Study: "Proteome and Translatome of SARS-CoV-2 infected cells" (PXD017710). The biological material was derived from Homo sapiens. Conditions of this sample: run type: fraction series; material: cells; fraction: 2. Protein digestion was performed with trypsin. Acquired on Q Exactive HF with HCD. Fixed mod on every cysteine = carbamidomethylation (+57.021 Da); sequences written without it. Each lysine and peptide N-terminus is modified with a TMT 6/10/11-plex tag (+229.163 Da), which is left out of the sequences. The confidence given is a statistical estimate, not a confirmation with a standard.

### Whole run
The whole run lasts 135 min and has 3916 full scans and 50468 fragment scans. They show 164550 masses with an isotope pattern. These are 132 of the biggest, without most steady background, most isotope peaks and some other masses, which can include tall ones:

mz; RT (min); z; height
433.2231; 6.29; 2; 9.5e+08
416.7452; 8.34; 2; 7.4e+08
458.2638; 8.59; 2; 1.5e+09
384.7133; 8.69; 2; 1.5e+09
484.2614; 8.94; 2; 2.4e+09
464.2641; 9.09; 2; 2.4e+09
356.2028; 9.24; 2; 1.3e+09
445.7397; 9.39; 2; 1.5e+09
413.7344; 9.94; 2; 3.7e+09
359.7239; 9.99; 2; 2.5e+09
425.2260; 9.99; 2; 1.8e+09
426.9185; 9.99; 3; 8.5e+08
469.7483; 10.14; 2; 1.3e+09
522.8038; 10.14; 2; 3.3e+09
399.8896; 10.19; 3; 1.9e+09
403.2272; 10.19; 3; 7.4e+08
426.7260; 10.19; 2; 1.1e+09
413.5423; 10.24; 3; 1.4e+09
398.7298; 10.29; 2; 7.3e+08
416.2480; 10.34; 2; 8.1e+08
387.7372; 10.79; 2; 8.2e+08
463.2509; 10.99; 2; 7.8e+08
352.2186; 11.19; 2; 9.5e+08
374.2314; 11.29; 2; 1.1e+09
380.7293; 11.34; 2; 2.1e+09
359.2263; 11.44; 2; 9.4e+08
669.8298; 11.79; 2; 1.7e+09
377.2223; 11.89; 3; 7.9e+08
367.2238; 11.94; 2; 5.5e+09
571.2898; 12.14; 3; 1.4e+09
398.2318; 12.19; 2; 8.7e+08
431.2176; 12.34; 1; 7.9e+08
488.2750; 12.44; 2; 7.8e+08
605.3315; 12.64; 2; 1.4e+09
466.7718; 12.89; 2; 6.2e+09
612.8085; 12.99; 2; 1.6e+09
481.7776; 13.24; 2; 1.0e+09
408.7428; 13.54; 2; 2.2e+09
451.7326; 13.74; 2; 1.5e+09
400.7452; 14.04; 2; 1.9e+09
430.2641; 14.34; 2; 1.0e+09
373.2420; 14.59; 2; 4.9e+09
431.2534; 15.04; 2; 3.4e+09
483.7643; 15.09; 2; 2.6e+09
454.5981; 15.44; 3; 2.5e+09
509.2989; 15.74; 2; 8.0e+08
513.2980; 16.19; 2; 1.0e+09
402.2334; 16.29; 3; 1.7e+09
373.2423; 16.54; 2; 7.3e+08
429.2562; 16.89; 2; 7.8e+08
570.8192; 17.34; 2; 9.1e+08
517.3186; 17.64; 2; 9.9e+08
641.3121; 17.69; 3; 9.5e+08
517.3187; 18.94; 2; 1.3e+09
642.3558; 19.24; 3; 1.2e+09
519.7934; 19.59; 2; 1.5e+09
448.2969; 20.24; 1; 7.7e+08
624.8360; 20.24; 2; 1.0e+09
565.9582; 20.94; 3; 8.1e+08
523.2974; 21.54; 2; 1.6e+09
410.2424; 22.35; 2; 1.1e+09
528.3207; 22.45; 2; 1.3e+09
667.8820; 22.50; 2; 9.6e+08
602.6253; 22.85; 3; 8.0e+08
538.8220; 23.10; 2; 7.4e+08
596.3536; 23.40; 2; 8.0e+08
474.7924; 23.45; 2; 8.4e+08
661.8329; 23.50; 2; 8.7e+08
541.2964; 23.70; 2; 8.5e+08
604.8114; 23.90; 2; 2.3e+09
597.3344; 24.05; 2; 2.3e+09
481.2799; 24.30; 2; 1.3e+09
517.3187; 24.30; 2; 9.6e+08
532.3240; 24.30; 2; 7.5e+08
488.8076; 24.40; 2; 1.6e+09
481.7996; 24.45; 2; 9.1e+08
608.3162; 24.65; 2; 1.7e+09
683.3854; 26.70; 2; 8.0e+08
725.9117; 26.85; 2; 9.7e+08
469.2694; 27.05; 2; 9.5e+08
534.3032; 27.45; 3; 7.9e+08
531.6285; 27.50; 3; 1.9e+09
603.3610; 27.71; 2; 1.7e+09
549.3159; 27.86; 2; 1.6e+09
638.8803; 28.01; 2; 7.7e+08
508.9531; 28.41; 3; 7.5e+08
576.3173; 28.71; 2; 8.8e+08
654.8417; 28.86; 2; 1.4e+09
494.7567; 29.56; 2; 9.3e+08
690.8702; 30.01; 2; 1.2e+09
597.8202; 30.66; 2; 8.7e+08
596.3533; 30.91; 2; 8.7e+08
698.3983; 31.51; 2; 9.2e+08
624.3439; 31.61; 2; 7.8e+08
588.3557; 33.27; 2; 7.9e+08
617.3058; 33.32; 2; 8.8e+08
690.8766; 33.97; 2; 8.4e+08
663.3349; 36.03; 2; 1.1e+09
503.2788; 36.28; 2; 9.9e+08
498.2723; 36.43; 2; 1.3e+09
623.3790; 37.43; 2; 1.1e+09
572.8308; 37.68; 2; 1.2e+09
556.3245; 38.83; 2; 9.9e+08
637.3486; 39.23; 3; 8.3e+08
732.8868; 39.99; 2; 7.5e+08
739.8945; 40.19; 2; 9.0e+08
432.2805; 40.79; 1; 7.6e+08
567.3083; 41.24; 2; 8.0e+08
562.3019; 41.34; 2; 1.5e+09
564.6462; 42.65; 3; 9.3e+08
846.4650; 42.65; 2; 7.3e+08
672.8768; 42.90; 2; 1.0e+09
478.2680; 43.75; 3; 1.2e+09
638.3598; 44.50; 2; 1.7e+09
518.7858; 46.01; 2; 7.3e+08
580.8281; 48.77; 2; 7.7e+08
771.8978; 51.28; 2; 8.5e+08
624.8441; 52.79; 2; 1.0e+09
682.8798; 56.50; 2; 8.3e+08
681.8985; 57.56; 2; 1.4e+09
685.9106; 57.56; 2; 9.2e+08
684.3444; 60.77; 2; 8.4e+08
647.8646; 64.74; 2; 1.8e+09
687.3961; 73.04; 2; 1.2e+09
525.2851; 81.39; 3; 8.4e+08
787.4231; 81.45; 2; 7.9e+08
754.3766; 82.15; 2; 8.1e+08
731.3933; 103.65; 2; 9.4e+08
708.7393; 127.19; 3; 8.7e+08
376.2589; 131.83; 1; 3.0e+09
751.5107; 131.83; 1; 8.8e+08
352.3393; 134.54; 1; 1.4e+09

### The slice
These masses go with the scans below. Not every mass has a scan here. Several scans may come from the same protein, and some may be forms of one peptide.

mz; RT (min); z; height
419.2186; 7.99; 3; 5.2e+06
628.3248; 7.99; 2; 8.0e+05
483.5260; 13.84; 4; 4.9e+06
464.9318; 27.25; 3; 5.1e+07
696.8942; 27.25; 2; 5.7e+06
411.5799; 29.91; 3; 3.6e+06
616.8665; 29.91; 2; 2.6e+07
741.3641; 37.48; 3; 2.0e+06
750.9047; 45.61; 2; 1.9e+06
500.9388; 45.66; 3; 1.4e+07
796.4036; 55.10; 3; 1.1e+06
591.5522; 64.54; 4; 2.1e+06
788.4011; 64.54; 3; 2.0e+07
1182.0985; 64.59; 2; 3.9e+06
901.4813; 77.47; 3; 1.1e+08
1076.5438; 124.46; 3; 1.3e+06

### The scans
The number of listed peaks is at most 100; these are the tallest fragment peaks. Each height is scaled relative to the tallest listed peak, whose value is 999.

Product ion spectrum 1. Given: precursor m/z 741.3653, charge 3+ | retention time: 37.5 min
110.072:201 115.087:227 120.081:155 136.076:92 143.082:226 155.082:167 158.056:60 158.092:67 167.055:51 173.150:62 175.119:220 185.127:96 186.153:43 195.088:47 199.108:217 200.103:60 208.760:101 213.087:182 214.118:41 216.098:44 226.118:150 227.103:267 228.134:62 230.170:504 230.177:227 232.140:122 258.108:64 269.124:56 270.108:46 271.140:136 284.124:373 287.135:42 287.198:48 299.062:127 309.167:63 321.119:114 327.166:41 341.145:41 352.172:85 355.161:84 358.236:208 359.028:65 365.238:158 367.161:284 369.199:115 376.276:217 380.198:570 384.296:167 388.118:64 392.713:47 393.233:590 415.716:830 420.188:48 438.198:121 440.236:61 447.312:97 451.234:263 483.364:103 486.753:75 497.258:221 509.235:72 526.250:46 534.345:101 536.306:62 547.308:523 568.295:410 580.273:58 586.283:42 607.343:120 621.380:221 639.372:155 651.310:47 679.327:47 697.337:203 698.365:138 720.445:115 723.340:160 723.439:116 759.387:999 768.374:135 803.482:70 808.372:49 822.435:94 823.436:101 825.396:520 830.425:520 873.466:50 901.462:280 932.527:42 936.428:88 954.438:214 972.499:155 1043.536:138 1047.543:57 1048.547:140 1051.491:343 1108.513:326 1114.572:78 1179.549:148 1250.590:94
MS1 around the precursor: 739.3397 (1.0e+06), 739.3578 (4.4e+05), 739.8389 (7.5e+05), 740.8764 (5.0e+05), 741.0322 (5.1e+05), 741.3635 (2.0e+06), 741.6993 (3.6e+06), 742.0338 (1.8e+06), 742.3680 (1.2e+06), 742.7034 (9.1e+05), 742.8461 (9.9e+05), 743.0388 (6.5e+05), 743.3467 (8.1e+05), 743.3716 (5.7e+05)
Matched peaks:
175.119 → y1+
232.140 → y2+
369.199 → y3+
440.236 → y4+
497.258 → y5+
568.295 → y6+
697.337 → y7+
768.374 → y8+
825.396 → y9+
954.438 → y10+
1051.491 → y11+
526.250 → y11++
1108.513 → y12+
1179.549 → y13+
1250.590 → y14+
393.233 → b1+
547.308 → b3+
759.387 → b5+
830.425 → b6+
901.462 → b7+
972.499 → b8+
1043.536 → b9+
1114.572 → b10+
158.092 → y1-NH3+
352.172 → y3-NH3+
679.327 → y7-H2O+
808.372 → y9-NH3+
936.428 → y10-H2O+
723.340 → y17-H2O++
365.238 → a1+
873.466 → a7+
115.087 → internal AA-CO
143.082 → internal AA
155.082 → internal PG
195.088 → internal HG
199.108 → internal PE-CO
200.103 → internal AAG
213.087 → internal PD
214.118 → internal AAA
226.118 → internal AGP
227.103 → internal PE
258.108 → internal DAA
270.108 → internal GPD
271.140 → internal AAAG
284.124 → internal PDA
341.145 → internal GPDA
355.161 → internal PDAA
367.161 → internal PGPD
438.198 → internal PGPDA
509.235 → internal PGPDAA
110.072 → immonium H
136.076 → immonium Y
230.170 → tag ion
Putative IDs:
1. YPGPDAAAAAGPEGAEAGAHGR (confidence 99%)
Source protein: ATP-dependent RNA helicase DDX51 (DDX51, Q8N8A6)

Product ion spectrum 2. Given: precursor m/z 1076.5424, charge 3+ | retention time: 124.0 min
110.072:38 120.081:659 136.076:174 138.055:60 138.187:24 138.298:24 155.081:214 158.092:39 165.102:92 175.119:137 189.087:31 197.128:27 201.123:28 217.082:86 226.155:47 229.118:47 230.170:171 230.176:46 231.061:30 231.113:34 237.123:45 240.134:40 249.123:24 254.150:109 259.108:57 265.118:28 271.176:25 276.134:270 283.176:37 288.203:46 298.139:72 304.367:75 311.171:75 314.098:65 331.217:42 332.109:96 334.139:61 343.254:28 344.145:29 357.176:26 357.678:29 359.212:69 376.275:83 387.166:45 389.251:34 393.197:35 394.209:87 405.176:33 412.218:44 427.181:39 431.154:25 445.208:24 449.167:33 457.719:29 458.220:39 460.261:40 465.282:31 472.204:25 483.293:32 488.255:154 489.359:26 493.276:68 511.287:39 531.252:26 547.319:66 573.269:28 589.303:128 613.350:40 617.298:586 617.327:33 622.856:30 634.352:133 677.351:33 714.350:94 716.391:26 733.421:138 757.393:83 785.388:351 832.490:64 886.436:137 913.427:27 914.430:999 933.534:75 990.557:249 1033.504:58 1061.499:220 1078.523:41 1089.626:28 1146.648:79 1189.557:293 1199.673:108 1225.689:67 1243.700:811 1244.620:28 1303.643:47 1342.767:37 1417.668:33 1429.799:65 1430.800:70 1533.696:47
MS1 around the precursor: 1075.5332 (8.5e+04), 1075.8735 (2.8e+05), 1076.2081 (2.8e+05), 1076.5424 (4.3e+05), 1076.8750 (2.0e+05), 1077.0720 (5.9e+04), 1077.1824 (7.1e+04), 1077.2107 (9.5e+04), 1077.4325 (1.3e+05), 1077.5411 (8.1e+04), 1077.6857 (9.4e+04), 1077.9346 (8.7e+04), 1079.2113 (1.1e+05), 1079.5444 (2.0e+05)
Matched peaks:
175.119 → y1+
288.203 → y2+
389.251 → y3+
547.319 → y5+
634.352 → y6+
733.421 → y7+
832.490 → y8+
933.534 → y9+
990.557 → y10+
1089.626 → y11+
1146.648 → y12+
1243.700 → y13+
1342.767 → y14+
1429.799 → y15+
359.212 → b1+
488.255 → b2+
617.298 → b3+
714.350 → b4+
785.388 → b5+
914.430 → b6+
1061.499 → b7+
1189.557 → b8+
1417.668 → b10+
158.092 → y1-NH3+
271.176 → y2-NH3+
617.327 → y6-NH3+
716.391 → y7-NH3+
1225.689 → y13-H2O+
613.350 → y13-H2O++
331.217 → a1+
460.261 → a2+
589.303 → a3+
757.393 → a5+
886.436 → a6+
1033.504 → a7+
155.081 → internal PG
189.087 → internal DT-CO
197.128 → internal VP
201.123 → internal TV
217.082 → internal DT
229.118 → internal ID
231.061 → internal DD
237.123 → internal TY-CO
254.150 → internal VPG
265.118 → internal TY
276.134 → internal FQ
298.139 → internal EPA
311.171 → internal PGVG
314.098 → internal DDT-H2O
332.109 → internal DDT
344.145 → internal IDD
357.176 → internal QID
387.166 → internal EFQ-H2O
405.176 → internal EFQ
412.218 → internal PGVGT
427.181 → internal EEPA
445.208 → internal PAEF
472.204 → internal QIDD
511.287 → internal PGVGTV
573.269 → internal PAEFQ
120.081 → immonium F
136.076 → immonium Y
230.170 → tag ion
1430.800 → y15+ iso1
Putative IDs:
1. EEEPAEFQIDDTYSVPGVGTVVSGTTLR isolated at M+2 (confidence 99%)
Source protein: GTP-binding protein 1 (GTPBP1, O00178)

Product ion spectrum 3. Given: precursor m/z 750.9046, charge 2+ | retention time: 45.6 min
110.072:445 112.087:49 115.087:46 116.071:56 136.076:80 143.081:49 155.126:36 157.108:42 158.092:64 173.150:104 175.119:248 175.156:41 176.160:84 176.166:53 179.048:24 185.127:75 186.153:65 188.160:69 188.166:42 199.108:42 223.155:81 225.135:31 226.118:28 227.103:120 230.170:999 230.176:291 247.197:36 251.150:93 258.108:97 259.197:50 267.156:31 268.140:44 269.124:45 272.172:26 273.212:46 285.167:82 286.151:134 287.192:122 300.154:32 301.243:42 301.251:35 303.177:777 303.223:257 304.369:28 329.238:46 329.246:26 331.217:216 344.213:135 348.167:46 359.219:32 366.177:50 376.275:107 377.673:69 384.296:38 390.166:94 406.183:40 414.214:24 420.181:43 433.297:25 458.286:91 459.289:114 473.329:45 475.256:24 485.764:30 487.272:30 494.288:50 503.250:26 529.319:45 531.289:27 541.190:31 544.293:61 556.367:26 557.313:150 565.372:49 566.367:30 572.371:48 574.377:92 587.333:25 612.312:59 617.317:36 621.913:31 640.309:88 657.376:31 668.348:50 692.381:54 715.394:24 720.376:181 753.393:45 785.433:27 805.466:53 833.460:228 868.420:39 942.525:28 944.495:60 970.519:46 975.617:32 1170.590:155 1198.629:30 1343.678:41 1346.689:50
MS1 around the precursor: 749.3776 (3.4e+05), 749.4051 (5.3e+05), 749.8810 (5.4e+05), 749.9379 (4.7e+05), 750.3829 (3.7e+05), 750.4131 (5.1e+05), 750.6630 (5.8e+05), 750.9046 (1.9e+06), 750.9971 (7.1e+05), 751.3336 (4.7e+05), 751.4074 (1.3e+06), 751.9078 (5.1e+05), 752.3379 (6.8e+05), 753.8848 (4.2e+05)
Matched peaks:
175.119 → y1+
303.177 → y2+
531.289 → y4+
668.348 → y5+
944.495 → y7+
1170.590 → y9+
331.217 → b1+
557.313 → b3+
720.376 → b4+
833.460 → b5+
970.519 → b6+
485.764 → b6++
1198.629 → b8+
157.108 → y1-H2O+
158.092 → y1-NH3+
285.167 → y2-H2O+
286.151 → y2-NH3+
303.223 → a1+
529.319 → a3+
692.381 → a4+
805.466 → a5+
942.525 → a6+
366.177 → internal HID
390.166 → internal PEY
414.214 → internal YLH
503.250 → internal PEYL
640.309 → internal PEYLH
753.393 → internal PEYLHI
110.072 → immonium H
112.087 → immonium R-NH3
136.076 → immonium Y
230.170 → tag ion
Putative IDs:
1. TPEYLHIDQR (confidence 99%)
Source protein: GTP-binding protein 1 (GTPBP1, O00178)

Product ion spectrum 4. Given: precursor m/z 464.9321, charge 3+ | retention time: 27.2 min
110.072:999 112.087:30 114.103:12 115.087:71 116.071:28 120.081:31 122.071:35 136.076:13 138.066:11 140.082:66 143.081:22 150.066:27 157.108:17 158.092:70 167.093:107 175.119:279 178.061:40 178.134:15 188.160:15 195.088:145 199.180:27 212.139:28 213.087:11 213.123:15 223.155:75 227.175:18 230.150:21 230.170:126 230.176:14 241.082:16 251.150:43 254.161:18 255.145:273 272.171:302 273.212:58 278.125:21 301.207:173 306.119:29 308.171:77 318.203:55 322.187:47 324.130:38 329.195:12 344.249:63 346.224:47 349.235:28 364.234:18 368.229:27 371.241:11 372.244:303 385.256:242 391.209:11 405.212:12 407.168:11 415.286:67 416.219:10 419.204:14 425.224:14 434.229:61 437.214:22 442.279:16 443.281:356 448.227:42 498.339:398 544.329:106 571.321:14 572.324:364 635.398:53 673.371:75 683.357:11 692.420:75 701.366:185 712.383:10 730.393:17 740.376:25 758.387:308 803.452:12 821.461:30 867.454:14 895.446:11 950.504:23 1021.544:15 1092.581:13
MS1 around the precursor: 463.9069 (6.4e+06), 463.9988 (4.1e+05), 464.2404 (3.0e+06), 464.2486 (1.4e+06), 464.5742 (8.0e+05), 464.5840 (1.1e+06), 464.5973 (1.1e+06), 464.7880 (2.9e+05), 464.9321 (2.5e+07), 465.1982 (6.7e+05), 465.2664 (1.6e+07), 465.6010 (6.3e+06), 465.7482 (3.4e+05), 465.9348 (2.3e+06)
Matched peaks:
175.119 → y1+
272.171 → y2+
385.256 → y3+
498.339 → y4+
635.398 → y5+
318.203 → y5++
692.420 → y6+
821.461 → y7+
950.504 → y8+
1021.544 → y9+
1092.581 → y10+
301.207 → b1+
372.244 → b2+
443.281 → b3+
572.324 → b4+
701.366 → b5+
758.387 → b6+
895.446 → b7+
448.227 → b7++
157.108 → y1-H2O+
158.092 → y1-NH3+
254.161 → y2-H2O+
255.145 → y2-NH3+
368.229 → y3-NH3+
803.452 → y7-H2O+
683.357 → b5-H2O+
740.376 → b6-H2O+
273.212 → a1+
344.249 → a2+
415.286 → a3+
544.329 → a4+
673.371 → a5+
730.393 → a6+
867.454 → a7+
115.087 → internal AA-CO
143.081 → internal AA
167.093 → internal GH-CO
195.088 → internal GH
199.180 → internal II-CO
223.155 → internal HI-CO
227.175 → internal II
251.150 → internal HI
306.119 → internal EGH-H2O
308.171 → internal GHI
324.130 → internal EGH
364.234 → internal HII
437.214 → internal EGHI
110.072 → immonium H
112.087 → immonium R-NH3
230.170 → tag ion
Putative IDs:
1. AAAEEGHIIPR (confidence 99%)
Source protein: Tyrosyl-DNA phosphodiesterase 2 (TDP2, O95551)

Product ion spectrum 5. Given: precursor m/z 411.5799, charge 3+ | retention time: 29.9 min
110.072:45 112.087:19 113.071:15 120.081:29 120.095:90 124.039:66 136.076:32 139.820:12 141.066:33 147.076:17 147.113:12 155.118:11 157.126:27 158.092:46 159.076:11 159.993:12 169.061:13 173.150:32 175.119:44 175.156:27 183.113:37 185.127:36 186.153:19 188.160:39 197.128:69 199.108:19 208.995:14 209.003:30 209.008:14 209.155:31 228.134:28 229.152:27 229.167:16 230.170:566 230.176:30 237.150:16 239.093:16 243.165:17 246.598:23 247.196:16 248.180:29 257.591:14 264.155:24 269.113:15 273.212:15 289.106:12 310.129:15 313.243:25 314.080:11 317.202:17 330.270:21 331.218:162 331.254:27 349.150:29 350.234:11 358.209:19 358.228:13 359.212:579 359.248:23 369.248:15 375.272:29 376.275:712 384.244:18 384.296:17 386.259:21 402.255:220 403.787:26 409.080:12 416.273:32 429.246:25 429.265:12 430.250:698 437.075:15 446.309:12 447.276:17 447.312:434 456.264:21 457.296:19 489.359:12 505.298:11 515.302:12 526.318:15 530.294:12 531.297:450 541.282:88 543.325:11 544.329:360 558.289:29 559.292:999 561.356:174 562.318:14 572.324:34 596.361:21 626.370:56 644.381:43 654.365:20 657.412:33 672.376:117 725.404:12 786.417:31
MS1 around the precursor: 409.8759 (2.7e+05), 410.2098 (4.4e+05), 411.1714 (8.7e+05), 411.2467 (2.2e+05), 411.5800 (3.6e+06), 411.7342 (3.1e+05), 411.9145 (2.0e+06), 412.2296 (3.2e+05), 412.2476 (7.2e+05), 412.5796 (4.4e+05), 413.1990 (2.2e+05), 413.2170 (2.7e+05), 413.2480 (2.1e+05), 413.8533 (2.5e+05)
Matched peaks:
376.275 → y1+
447.312 → y2+
561.356 → y3+
359.212 → b1+
430.250 → b2+
559.292 → b3+
672.376 → b4+
786.417 → b5+
359.248 → y1-NH3+
544.329 → y3-NH3+
657.412 → y4-NH3+
429.246 → y6-NH3++
541.282 → b3-H2O+
654.365 → b4-H2O+
331.218 → a1+
402.255 → a2+
531.297 → a3+
644.381 → a4+
228.134 → internal LN
230.170 → tag ion
Putative IDs:
1. EAELNAK (confidence 98%)
Source protein: Nucleobindin-1 (NUCB1, Q02818)

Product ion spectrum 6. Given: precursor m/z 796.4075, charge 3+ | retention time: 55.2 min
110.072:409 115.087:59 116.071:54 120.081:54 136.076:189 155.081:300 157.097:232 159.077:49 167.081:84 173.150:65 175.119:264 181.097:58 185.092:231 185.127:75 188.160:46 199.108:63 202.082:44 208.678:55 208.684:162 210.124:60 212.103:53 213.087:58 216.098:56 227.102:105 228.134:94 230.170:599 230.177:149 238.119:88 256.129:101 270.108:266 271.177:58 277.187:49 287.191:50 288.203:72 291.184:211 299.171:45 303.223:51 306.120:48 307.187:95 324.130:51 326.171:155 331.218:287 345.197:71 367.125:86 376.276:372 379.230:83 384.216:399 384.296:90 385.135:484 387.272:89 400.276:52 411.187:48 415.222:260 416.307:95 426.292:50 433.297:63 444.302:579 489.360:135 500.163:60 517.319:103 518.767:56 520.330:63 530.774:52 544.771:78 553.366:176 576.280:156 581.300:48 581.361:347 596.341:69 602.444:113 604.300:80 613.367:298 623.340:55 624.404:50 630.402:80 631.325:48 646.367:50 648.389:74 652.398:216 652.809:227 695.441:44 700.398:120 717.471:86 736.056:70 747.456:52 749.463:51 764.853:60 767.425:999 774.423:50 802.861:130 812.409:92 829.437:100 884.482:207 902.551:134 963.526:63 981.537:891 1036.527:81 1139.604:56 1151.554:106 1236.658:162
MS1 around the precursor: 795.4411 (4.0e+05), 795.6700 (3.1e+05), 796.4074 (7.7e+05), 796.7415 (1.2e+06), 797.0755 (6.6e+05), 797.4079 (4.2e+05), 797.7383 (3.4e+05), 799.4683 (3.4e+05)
Matched peaks:
175.119 → y1+
288.203 → y2+
387.272 → y3+
613.367 → y5+
307.187 → y5++
700.398 → y6+
884.482 → y8+
981.537 → y9+
1139.604 → y11+
1236.658 → y12+
331.218 → b1+
444.302 → b2+
581.361 → b3+
291.184 → b3++
652.398 → b4+
767.425 → b5+
384.216 → b5++
1036.527 → b8+
518.767 → b8++
1151.554 → b9+
576.280 → b9++
271.177 → y2-NH3+
596.341 → y5-NH3+
963.526 → y9-H2O+
426.292 → b2-H2O+
303.223 → a1+
416.307 → a2+
553.366 → a3+
624.404 → a4+
155.081 → internal PG
157.097 → internal PS-CO
159.077 → internal GT
167.081 → internal PS-H2O
181.097 → internal TP-H2O
185.092 → internal PS
199.108 → internal TP
213.087 → internal DP
227.102 → internal PE
238.119 → internal PGT-H2O
256.129 → internal PGT
270.108 → internal DPG
324.130 → internal HAD
326.171 → internal PEV
385.135 → internal DPGD
411.187 → internal PSPE
623.340 → internal PSPEVI
110.072 → immonium H
230.170 → tag ion
Putative IDs:
1. TLHADPGDDPGTPSPSPEVIR (confidence 99%)
Source protein: GEM-interacting protein (GMIP, Q9P107)

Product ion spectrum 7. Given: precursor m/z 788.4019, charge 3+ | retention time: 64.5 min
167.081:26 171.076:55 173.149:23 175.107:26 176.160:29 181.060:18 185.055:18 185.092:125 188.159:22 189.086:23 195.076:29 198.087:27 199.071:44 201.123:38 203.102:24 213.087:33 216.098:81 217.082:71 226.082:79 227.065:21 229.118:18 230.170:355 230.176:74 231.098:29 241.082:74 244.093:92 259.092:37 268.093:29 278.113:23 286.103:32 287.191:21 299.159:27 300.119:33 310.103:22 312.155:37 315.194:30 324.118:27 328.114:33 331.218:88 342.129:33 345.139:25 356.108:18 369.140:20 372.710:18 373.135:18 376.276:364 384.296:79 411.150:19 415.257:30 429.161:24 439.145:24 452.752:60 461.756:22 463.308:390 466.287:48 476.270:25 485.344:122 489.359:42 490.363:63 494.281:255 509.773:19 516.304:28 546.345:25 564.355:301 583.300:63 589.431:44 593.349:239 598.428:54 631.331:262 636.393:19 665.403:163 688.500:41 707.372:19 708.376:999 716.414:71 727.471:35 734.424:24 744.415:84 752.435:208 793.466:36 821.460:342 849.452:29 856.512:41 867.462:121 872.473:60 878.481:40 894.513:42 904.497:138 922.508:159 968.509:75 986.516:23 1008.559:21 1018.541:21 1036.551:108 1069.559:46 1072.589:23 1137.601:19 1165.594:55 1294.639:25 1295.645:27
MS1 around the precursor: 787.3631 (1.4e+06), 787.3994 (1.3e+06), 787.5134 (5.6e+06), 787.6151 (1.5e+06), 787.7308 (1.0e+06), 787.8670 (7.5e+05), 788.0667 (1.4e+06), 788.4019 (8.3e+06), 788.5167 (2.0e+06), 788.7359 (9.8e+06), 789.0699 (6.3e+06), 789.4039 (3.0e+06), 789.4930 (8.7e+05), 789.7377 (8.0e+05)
Matched peaks:
376.276 → y1+
463.308 → y2+
564.355 → y3+
665.403 → y4+
752.435 → y5+
867.462 → y6+
968.509 → y7+
1069.559 → y8+
331.218 → b1+
494.281 → b2+
593.349 → b3+
708.376 → b4+
821.460 → b5+
922.508 → b6+
1036.551 → b7+
1165.594 → b8+
1294.639 → b9+
546.345 → y3-H2O+
734.424 → y5-H2O+
849.452 → y6-H2O+
476.270 → b2-H2O+
904.497 → b6-H2O+
1018.541 → b7-H2O+
466.287 → a2+
793.466 → a5+
894.513 → a6+
1008.559 → a7+
1137.601 → a8+
171.076 → internal ST-H2O
175.107 → internal TT-CO
185.092 → internal TT-H2O
189.086 → internal ST
198.087 → internal TN-H2O
199.071 → internal TD-H2O
201.123 → internal DL-CO
203.102 → internal TT
213.087 → internal ET-H2O
216.098 → internal TN
217.082 → internal TD
226.082 → internal NE-H2O
229.118 → internal DL
231.098 → internal ET
241.082 → internal EE-H2O
244.093 → internal NE
259.092 → internal EE
345.139 → internal TNE
373.135 → internal NEE
230.170 → tag ion
1295.645 → b9+ iso1
Putative IDs:
1. TYVDLTNEETTDSTTSK (confidence 99%)
Source protein: Tyrosyl-DNA phosphodiesterase 2 (TDP2, O95551)

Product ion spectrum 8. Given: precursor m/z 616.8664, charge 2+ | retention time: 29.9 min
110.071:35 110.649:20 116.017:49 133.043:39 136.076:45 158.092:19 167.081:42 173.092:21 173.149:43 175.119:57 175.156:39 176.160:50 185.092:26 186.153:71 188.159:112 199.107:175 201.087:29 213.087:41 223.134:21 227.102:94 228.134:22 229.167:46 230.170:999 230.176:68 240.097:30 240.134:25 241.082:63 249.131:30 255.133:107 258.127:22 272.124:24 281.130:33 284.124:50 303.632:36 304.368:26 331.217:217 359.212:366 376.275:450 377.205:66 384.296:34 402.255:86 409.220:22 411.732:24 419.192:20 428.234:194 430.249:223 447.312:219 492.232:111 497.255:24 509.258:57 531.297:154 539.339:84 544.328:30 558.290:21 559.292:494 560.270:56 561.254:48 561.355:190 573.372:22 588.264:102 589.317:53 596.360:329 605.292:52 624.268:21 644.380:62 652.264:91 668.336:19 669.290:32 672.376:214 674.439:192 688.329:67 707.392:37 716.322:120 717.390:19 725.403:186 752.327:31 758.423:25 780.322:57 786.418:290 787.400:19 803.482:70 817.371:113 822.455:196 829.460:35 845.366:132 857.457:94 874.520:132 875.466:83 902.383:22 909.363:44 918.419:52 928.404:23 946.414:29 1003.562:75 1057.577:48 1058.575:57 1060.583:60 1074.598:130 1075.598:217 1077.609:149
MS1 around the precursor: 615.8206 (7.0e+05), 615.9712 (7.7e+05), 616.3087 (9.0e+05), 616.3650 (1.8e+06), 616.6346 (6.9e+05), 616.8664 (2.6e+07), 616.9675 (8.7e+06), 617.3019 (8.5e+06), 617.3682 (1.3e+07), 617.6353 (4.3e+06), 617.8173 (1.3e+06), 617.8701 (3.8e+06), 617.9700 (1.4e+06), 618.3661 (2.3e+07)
The same neutral mass as scan 5, in a different charge state and at about the same time. Shared peaks include that scan's b1+, b2+, b3+, b4+, b5+, y1+, y2+ and y3+.
Matched peaks:
376.275 → y1+
447.312 → y2+
561.355 → y3+
674.439 → y4+
803.482 → y5+
874.520 → y6+
359.212 → b1+
430.249 → b2+
559.292 → b3+
672.376 → b4+
786.418 → b5+
857.457 → b6+
544.328 → y3-NH3+
331.217 → a1+
402.255 → a2+
531.297 → a3+
644.380 → a4+
758.423 → a5+
829.460 → a6+
230.170 → tag ion
Putative IDs:
1. EAELNAK (confidence 99%)
Source protein: Nucleobindin-1 (NUCB1, Q02818)

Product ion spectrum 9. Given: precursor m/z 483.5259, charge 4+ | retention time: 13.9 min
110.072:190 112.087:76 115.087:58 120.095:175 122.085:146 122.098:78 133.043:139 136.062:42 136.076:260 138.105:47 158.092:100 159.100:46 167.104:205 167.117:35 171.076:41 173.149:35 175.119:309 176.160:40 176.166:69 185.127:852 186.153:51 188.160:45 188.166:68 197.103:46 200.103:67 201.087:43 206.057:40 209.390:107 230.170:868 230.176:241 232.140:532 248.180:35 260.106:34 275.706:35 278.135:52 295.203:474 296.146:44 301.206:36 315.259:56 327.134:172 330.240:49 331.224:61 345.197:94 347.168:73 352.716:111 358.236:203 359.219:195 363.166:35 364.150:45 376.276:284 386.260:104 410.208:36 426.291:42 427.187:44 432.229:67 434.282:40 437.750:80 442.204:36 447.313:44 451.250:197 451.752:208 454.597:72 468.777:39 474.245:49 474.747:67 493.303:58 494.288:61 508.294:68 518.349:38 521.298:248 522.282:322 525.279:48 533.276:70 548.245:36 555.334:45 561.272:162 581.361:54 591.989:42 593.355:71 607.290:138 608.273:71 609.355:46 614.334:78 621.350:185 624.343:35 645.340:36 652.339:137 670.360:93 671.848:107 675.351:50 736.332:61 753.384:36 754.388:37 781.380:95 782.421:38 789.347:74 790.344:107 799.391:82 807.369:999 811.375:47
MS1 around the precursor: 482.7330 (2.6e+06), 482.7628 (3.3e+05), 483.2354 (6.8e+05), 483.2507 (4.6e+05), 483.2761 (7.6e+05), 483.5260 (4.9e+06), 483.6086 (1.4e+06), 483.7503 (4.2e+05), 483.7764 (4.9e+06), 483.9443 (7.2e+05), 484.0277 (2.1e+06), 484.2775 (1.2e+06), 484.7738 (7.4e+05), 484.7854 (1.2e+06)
Matched peaks:
376.276 → y1+
295.203 → y3++
352.716 → y4++
345.197 → b1+
432.229 → b2+
561.272 → b3+
508.294 → b5++
614.334 → b7++
671.848 → b8++
533.276 → a3+
112.087 → immonium R-NH3
230.170 → tag ion
Putative IDs:
1. DSEPKPDDGRK (confidence 90%)
Source protein: Kinase D-interacting substrate of 220 kDa (KIDINS220, Q9ULH0)

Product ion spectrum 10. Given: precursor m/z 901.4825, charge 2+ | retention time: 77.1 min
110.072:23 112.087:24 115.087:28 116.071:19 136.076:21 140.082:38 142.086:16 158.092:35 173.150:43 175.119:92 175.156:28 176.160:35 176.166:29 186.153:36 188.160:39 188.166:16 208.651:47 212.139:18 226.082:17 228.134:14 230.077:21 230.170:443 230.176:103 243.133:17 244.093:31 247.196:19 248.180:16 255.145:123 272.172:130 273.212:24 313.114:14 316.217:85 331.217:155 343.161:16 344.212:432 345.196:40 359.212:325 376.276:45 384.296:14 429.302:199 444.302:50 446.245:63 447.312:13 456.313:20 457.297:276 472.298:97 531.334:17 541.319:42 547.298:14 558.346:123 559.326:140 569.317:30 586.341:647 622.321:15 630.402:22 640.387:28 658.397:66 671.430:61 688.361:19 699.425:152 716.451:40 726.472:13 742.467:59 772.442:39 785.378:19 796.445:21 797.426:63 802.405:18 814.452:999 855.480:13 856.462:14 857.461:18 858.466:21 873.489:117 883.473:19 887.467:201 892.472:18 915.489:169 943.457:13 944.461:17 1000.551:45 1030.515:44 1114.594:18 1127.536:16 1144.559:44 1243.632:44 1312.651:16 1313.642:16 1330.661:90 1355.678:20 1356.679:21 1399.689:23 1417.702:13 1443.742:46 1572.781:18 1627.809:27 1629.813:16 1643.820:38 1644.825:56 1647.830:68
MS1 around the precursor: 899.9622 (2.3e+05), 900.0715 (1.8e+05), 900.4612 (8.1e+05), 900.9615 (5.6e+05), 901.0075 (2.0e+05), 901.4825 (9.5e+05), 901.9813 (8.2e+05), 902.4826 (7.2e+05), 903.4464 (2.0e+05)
Matched peaks:
175.119 → y1+
272.172 → y2+
688.361 → y6+
802.405 → y7+
915.489 → y8+
1030.515 → y9+
1144.559 → y10+
622.321 → y11++
1443.742 → y13+
359.212 → b1+
472.298 → b2+
559.326 → b3+
658.397 → b4+
772.442 → b5+
887.467 → b6+
1000.551 → b7+
1114.594 → b8+
1243.632 → b9+
1330.661 → b10+
1417.702 → b11+
158.092 → y1-NH3+
255.145 → y2-NH3+
785.378 → y7-NH3+
1127.536 → y10-NH3+
541.319 → b3-H2O+
640.387 → b4-H2O+
1312.651 → b10-H2O+
1313.642 → b10-NH3+
1399.689 → b11-H2O+
331.217 → a1+
444.302 → a2+
531.334 → a3+
630.402 → a4+
892.472 → prec-H2O++
343.161 → internal NDL
112.087 → immonium R-NH3
230.170 → tag ion
Putative IDs:
1. EISVNDLNESSIPR (confidence 99%)
Source protein: Motile sperm domain-containing protein 2 (MOSPD2, Q8NHP6)

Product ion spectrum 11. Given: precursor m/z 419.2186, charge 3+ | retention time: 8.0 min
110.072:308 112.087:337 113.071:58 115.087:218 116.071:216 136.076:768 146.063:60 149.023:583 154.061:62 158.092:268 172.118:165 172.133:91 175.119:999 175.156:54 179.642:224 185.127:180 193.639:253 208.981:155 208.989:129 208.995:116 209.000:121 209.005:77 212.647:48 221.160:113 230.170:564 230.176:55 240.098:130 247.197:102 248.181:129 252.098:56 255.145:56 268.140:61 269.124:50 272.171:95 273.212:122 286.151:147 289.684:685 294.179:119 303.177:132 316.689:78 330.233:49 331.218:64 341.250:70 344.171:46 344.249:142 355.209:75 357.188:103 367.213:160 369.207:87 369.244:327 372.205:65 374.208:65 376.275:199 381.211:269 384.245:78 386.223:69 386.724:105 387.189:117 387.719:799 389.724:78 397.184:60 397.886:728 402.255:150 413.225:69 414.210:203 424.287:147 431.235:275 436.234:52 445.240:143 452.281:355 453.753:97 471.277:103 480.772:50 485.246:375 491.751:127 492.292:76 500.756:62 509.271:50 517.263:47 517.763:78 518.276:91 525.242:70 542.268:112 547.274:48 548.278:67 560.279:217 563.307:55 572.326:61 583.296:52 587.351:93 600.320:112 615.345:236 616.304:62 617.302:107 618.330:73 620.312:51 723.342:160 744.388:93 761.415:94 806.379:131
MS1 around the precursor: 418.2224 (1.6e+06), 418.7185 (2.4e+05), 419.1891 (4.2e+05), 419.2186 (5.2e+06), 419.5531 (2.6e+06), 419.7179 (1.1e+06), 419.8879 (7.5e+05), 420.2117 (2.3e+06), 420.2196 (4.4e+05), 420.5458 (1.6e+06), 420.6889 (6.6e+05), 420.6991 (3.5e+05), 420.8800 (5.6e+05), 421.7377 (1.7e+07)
Matched peaks:
175.119 → y1+
303.177 → y2+
431.235 → y3+
560.279 → y4+
723.342 → y5+
193.639 → b1++
158.092 → y1-NH3+
286.151 → y2-NH3+
413.225 → y3-H2O+
414.210 → y3-NH3+
542.268 → y4-H2O+
806.379 → y6-CH4SO+
761.415 → b4-CH4SO+
397.886 → prec-CH4SO+++
112.087 → immonium R-NH3
136.076 → immonium Y
230.170 → tag ion
Putative IDs:
1. RM[Oxidation]YEQQR (confidence 99%)
Source protein: Charged multivesicular body protein 5 (CHMP5, Q9NZZ3)

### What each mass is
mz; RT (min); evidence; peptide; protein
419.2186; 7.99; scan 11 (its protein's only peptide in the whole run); RM[Oxidation]YEQQR; CHMP5 (rests on one peptide)
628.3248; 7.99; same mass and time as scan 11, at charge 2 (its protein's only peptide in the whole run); RM[Oxidation]YEQQR; CHMP5 (rests on one peptide)
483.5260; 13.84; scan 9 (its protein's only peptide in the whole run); DSEPKPDDGRK; KIDINS220 (rests on one peptide)
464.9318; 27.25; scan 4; AAAEEGHIIPR; TDP2
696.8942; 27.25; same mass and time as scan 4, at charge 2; AAAEEGHIIPR; TDP2
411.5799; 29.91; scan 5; EAELNAK; NUCB1
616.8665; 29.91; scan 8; EAELNAK; NUCB1
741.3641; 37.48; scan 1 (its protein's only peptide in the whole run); YPGPDAAAAAGPEGAEAGAHGR; DDX51 (rests on one peptide)
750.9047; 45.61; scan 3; TPEYLHIDQR; GTPBP1
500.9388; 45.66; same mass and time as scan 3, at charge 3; TPEYLHIDQR; GTPBP1
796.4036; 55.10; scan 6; TLHADPGDDPGTPSPSPEVIR; GMIP
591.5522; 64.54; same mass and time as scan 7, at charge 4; TYVDLTNEETTDSTTSK; TDP2
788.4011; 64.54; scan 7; TYVDLTNEETTDSTTSK; TDP2
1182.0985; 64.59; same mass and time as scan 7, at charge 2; TYVDLTNEETTDSTTSK; TDP2
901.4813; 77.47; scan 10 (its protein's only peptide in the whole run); EISVNDLNESSIPR; MOSPD2 (rests on one peptide)
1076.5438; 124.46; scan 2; EEEPAEFQIDDTYSVPGVGTVVSGTTLR isolated at M+2; GTPBP1

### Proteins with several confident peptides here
- Scans 2 and 3: 2 peptides of GTP-binding protein 1 (GTPBP1, O00178). These scans cover residues 391-418 and 547-556 of its 669 residues.
- Scans 4 and 7: 2 peptides of Tyrosyl-DNA phosphodiesterase 2 (TDP2, O95551). These scans cover residues 83-99 and 322-332 of its 362 residues.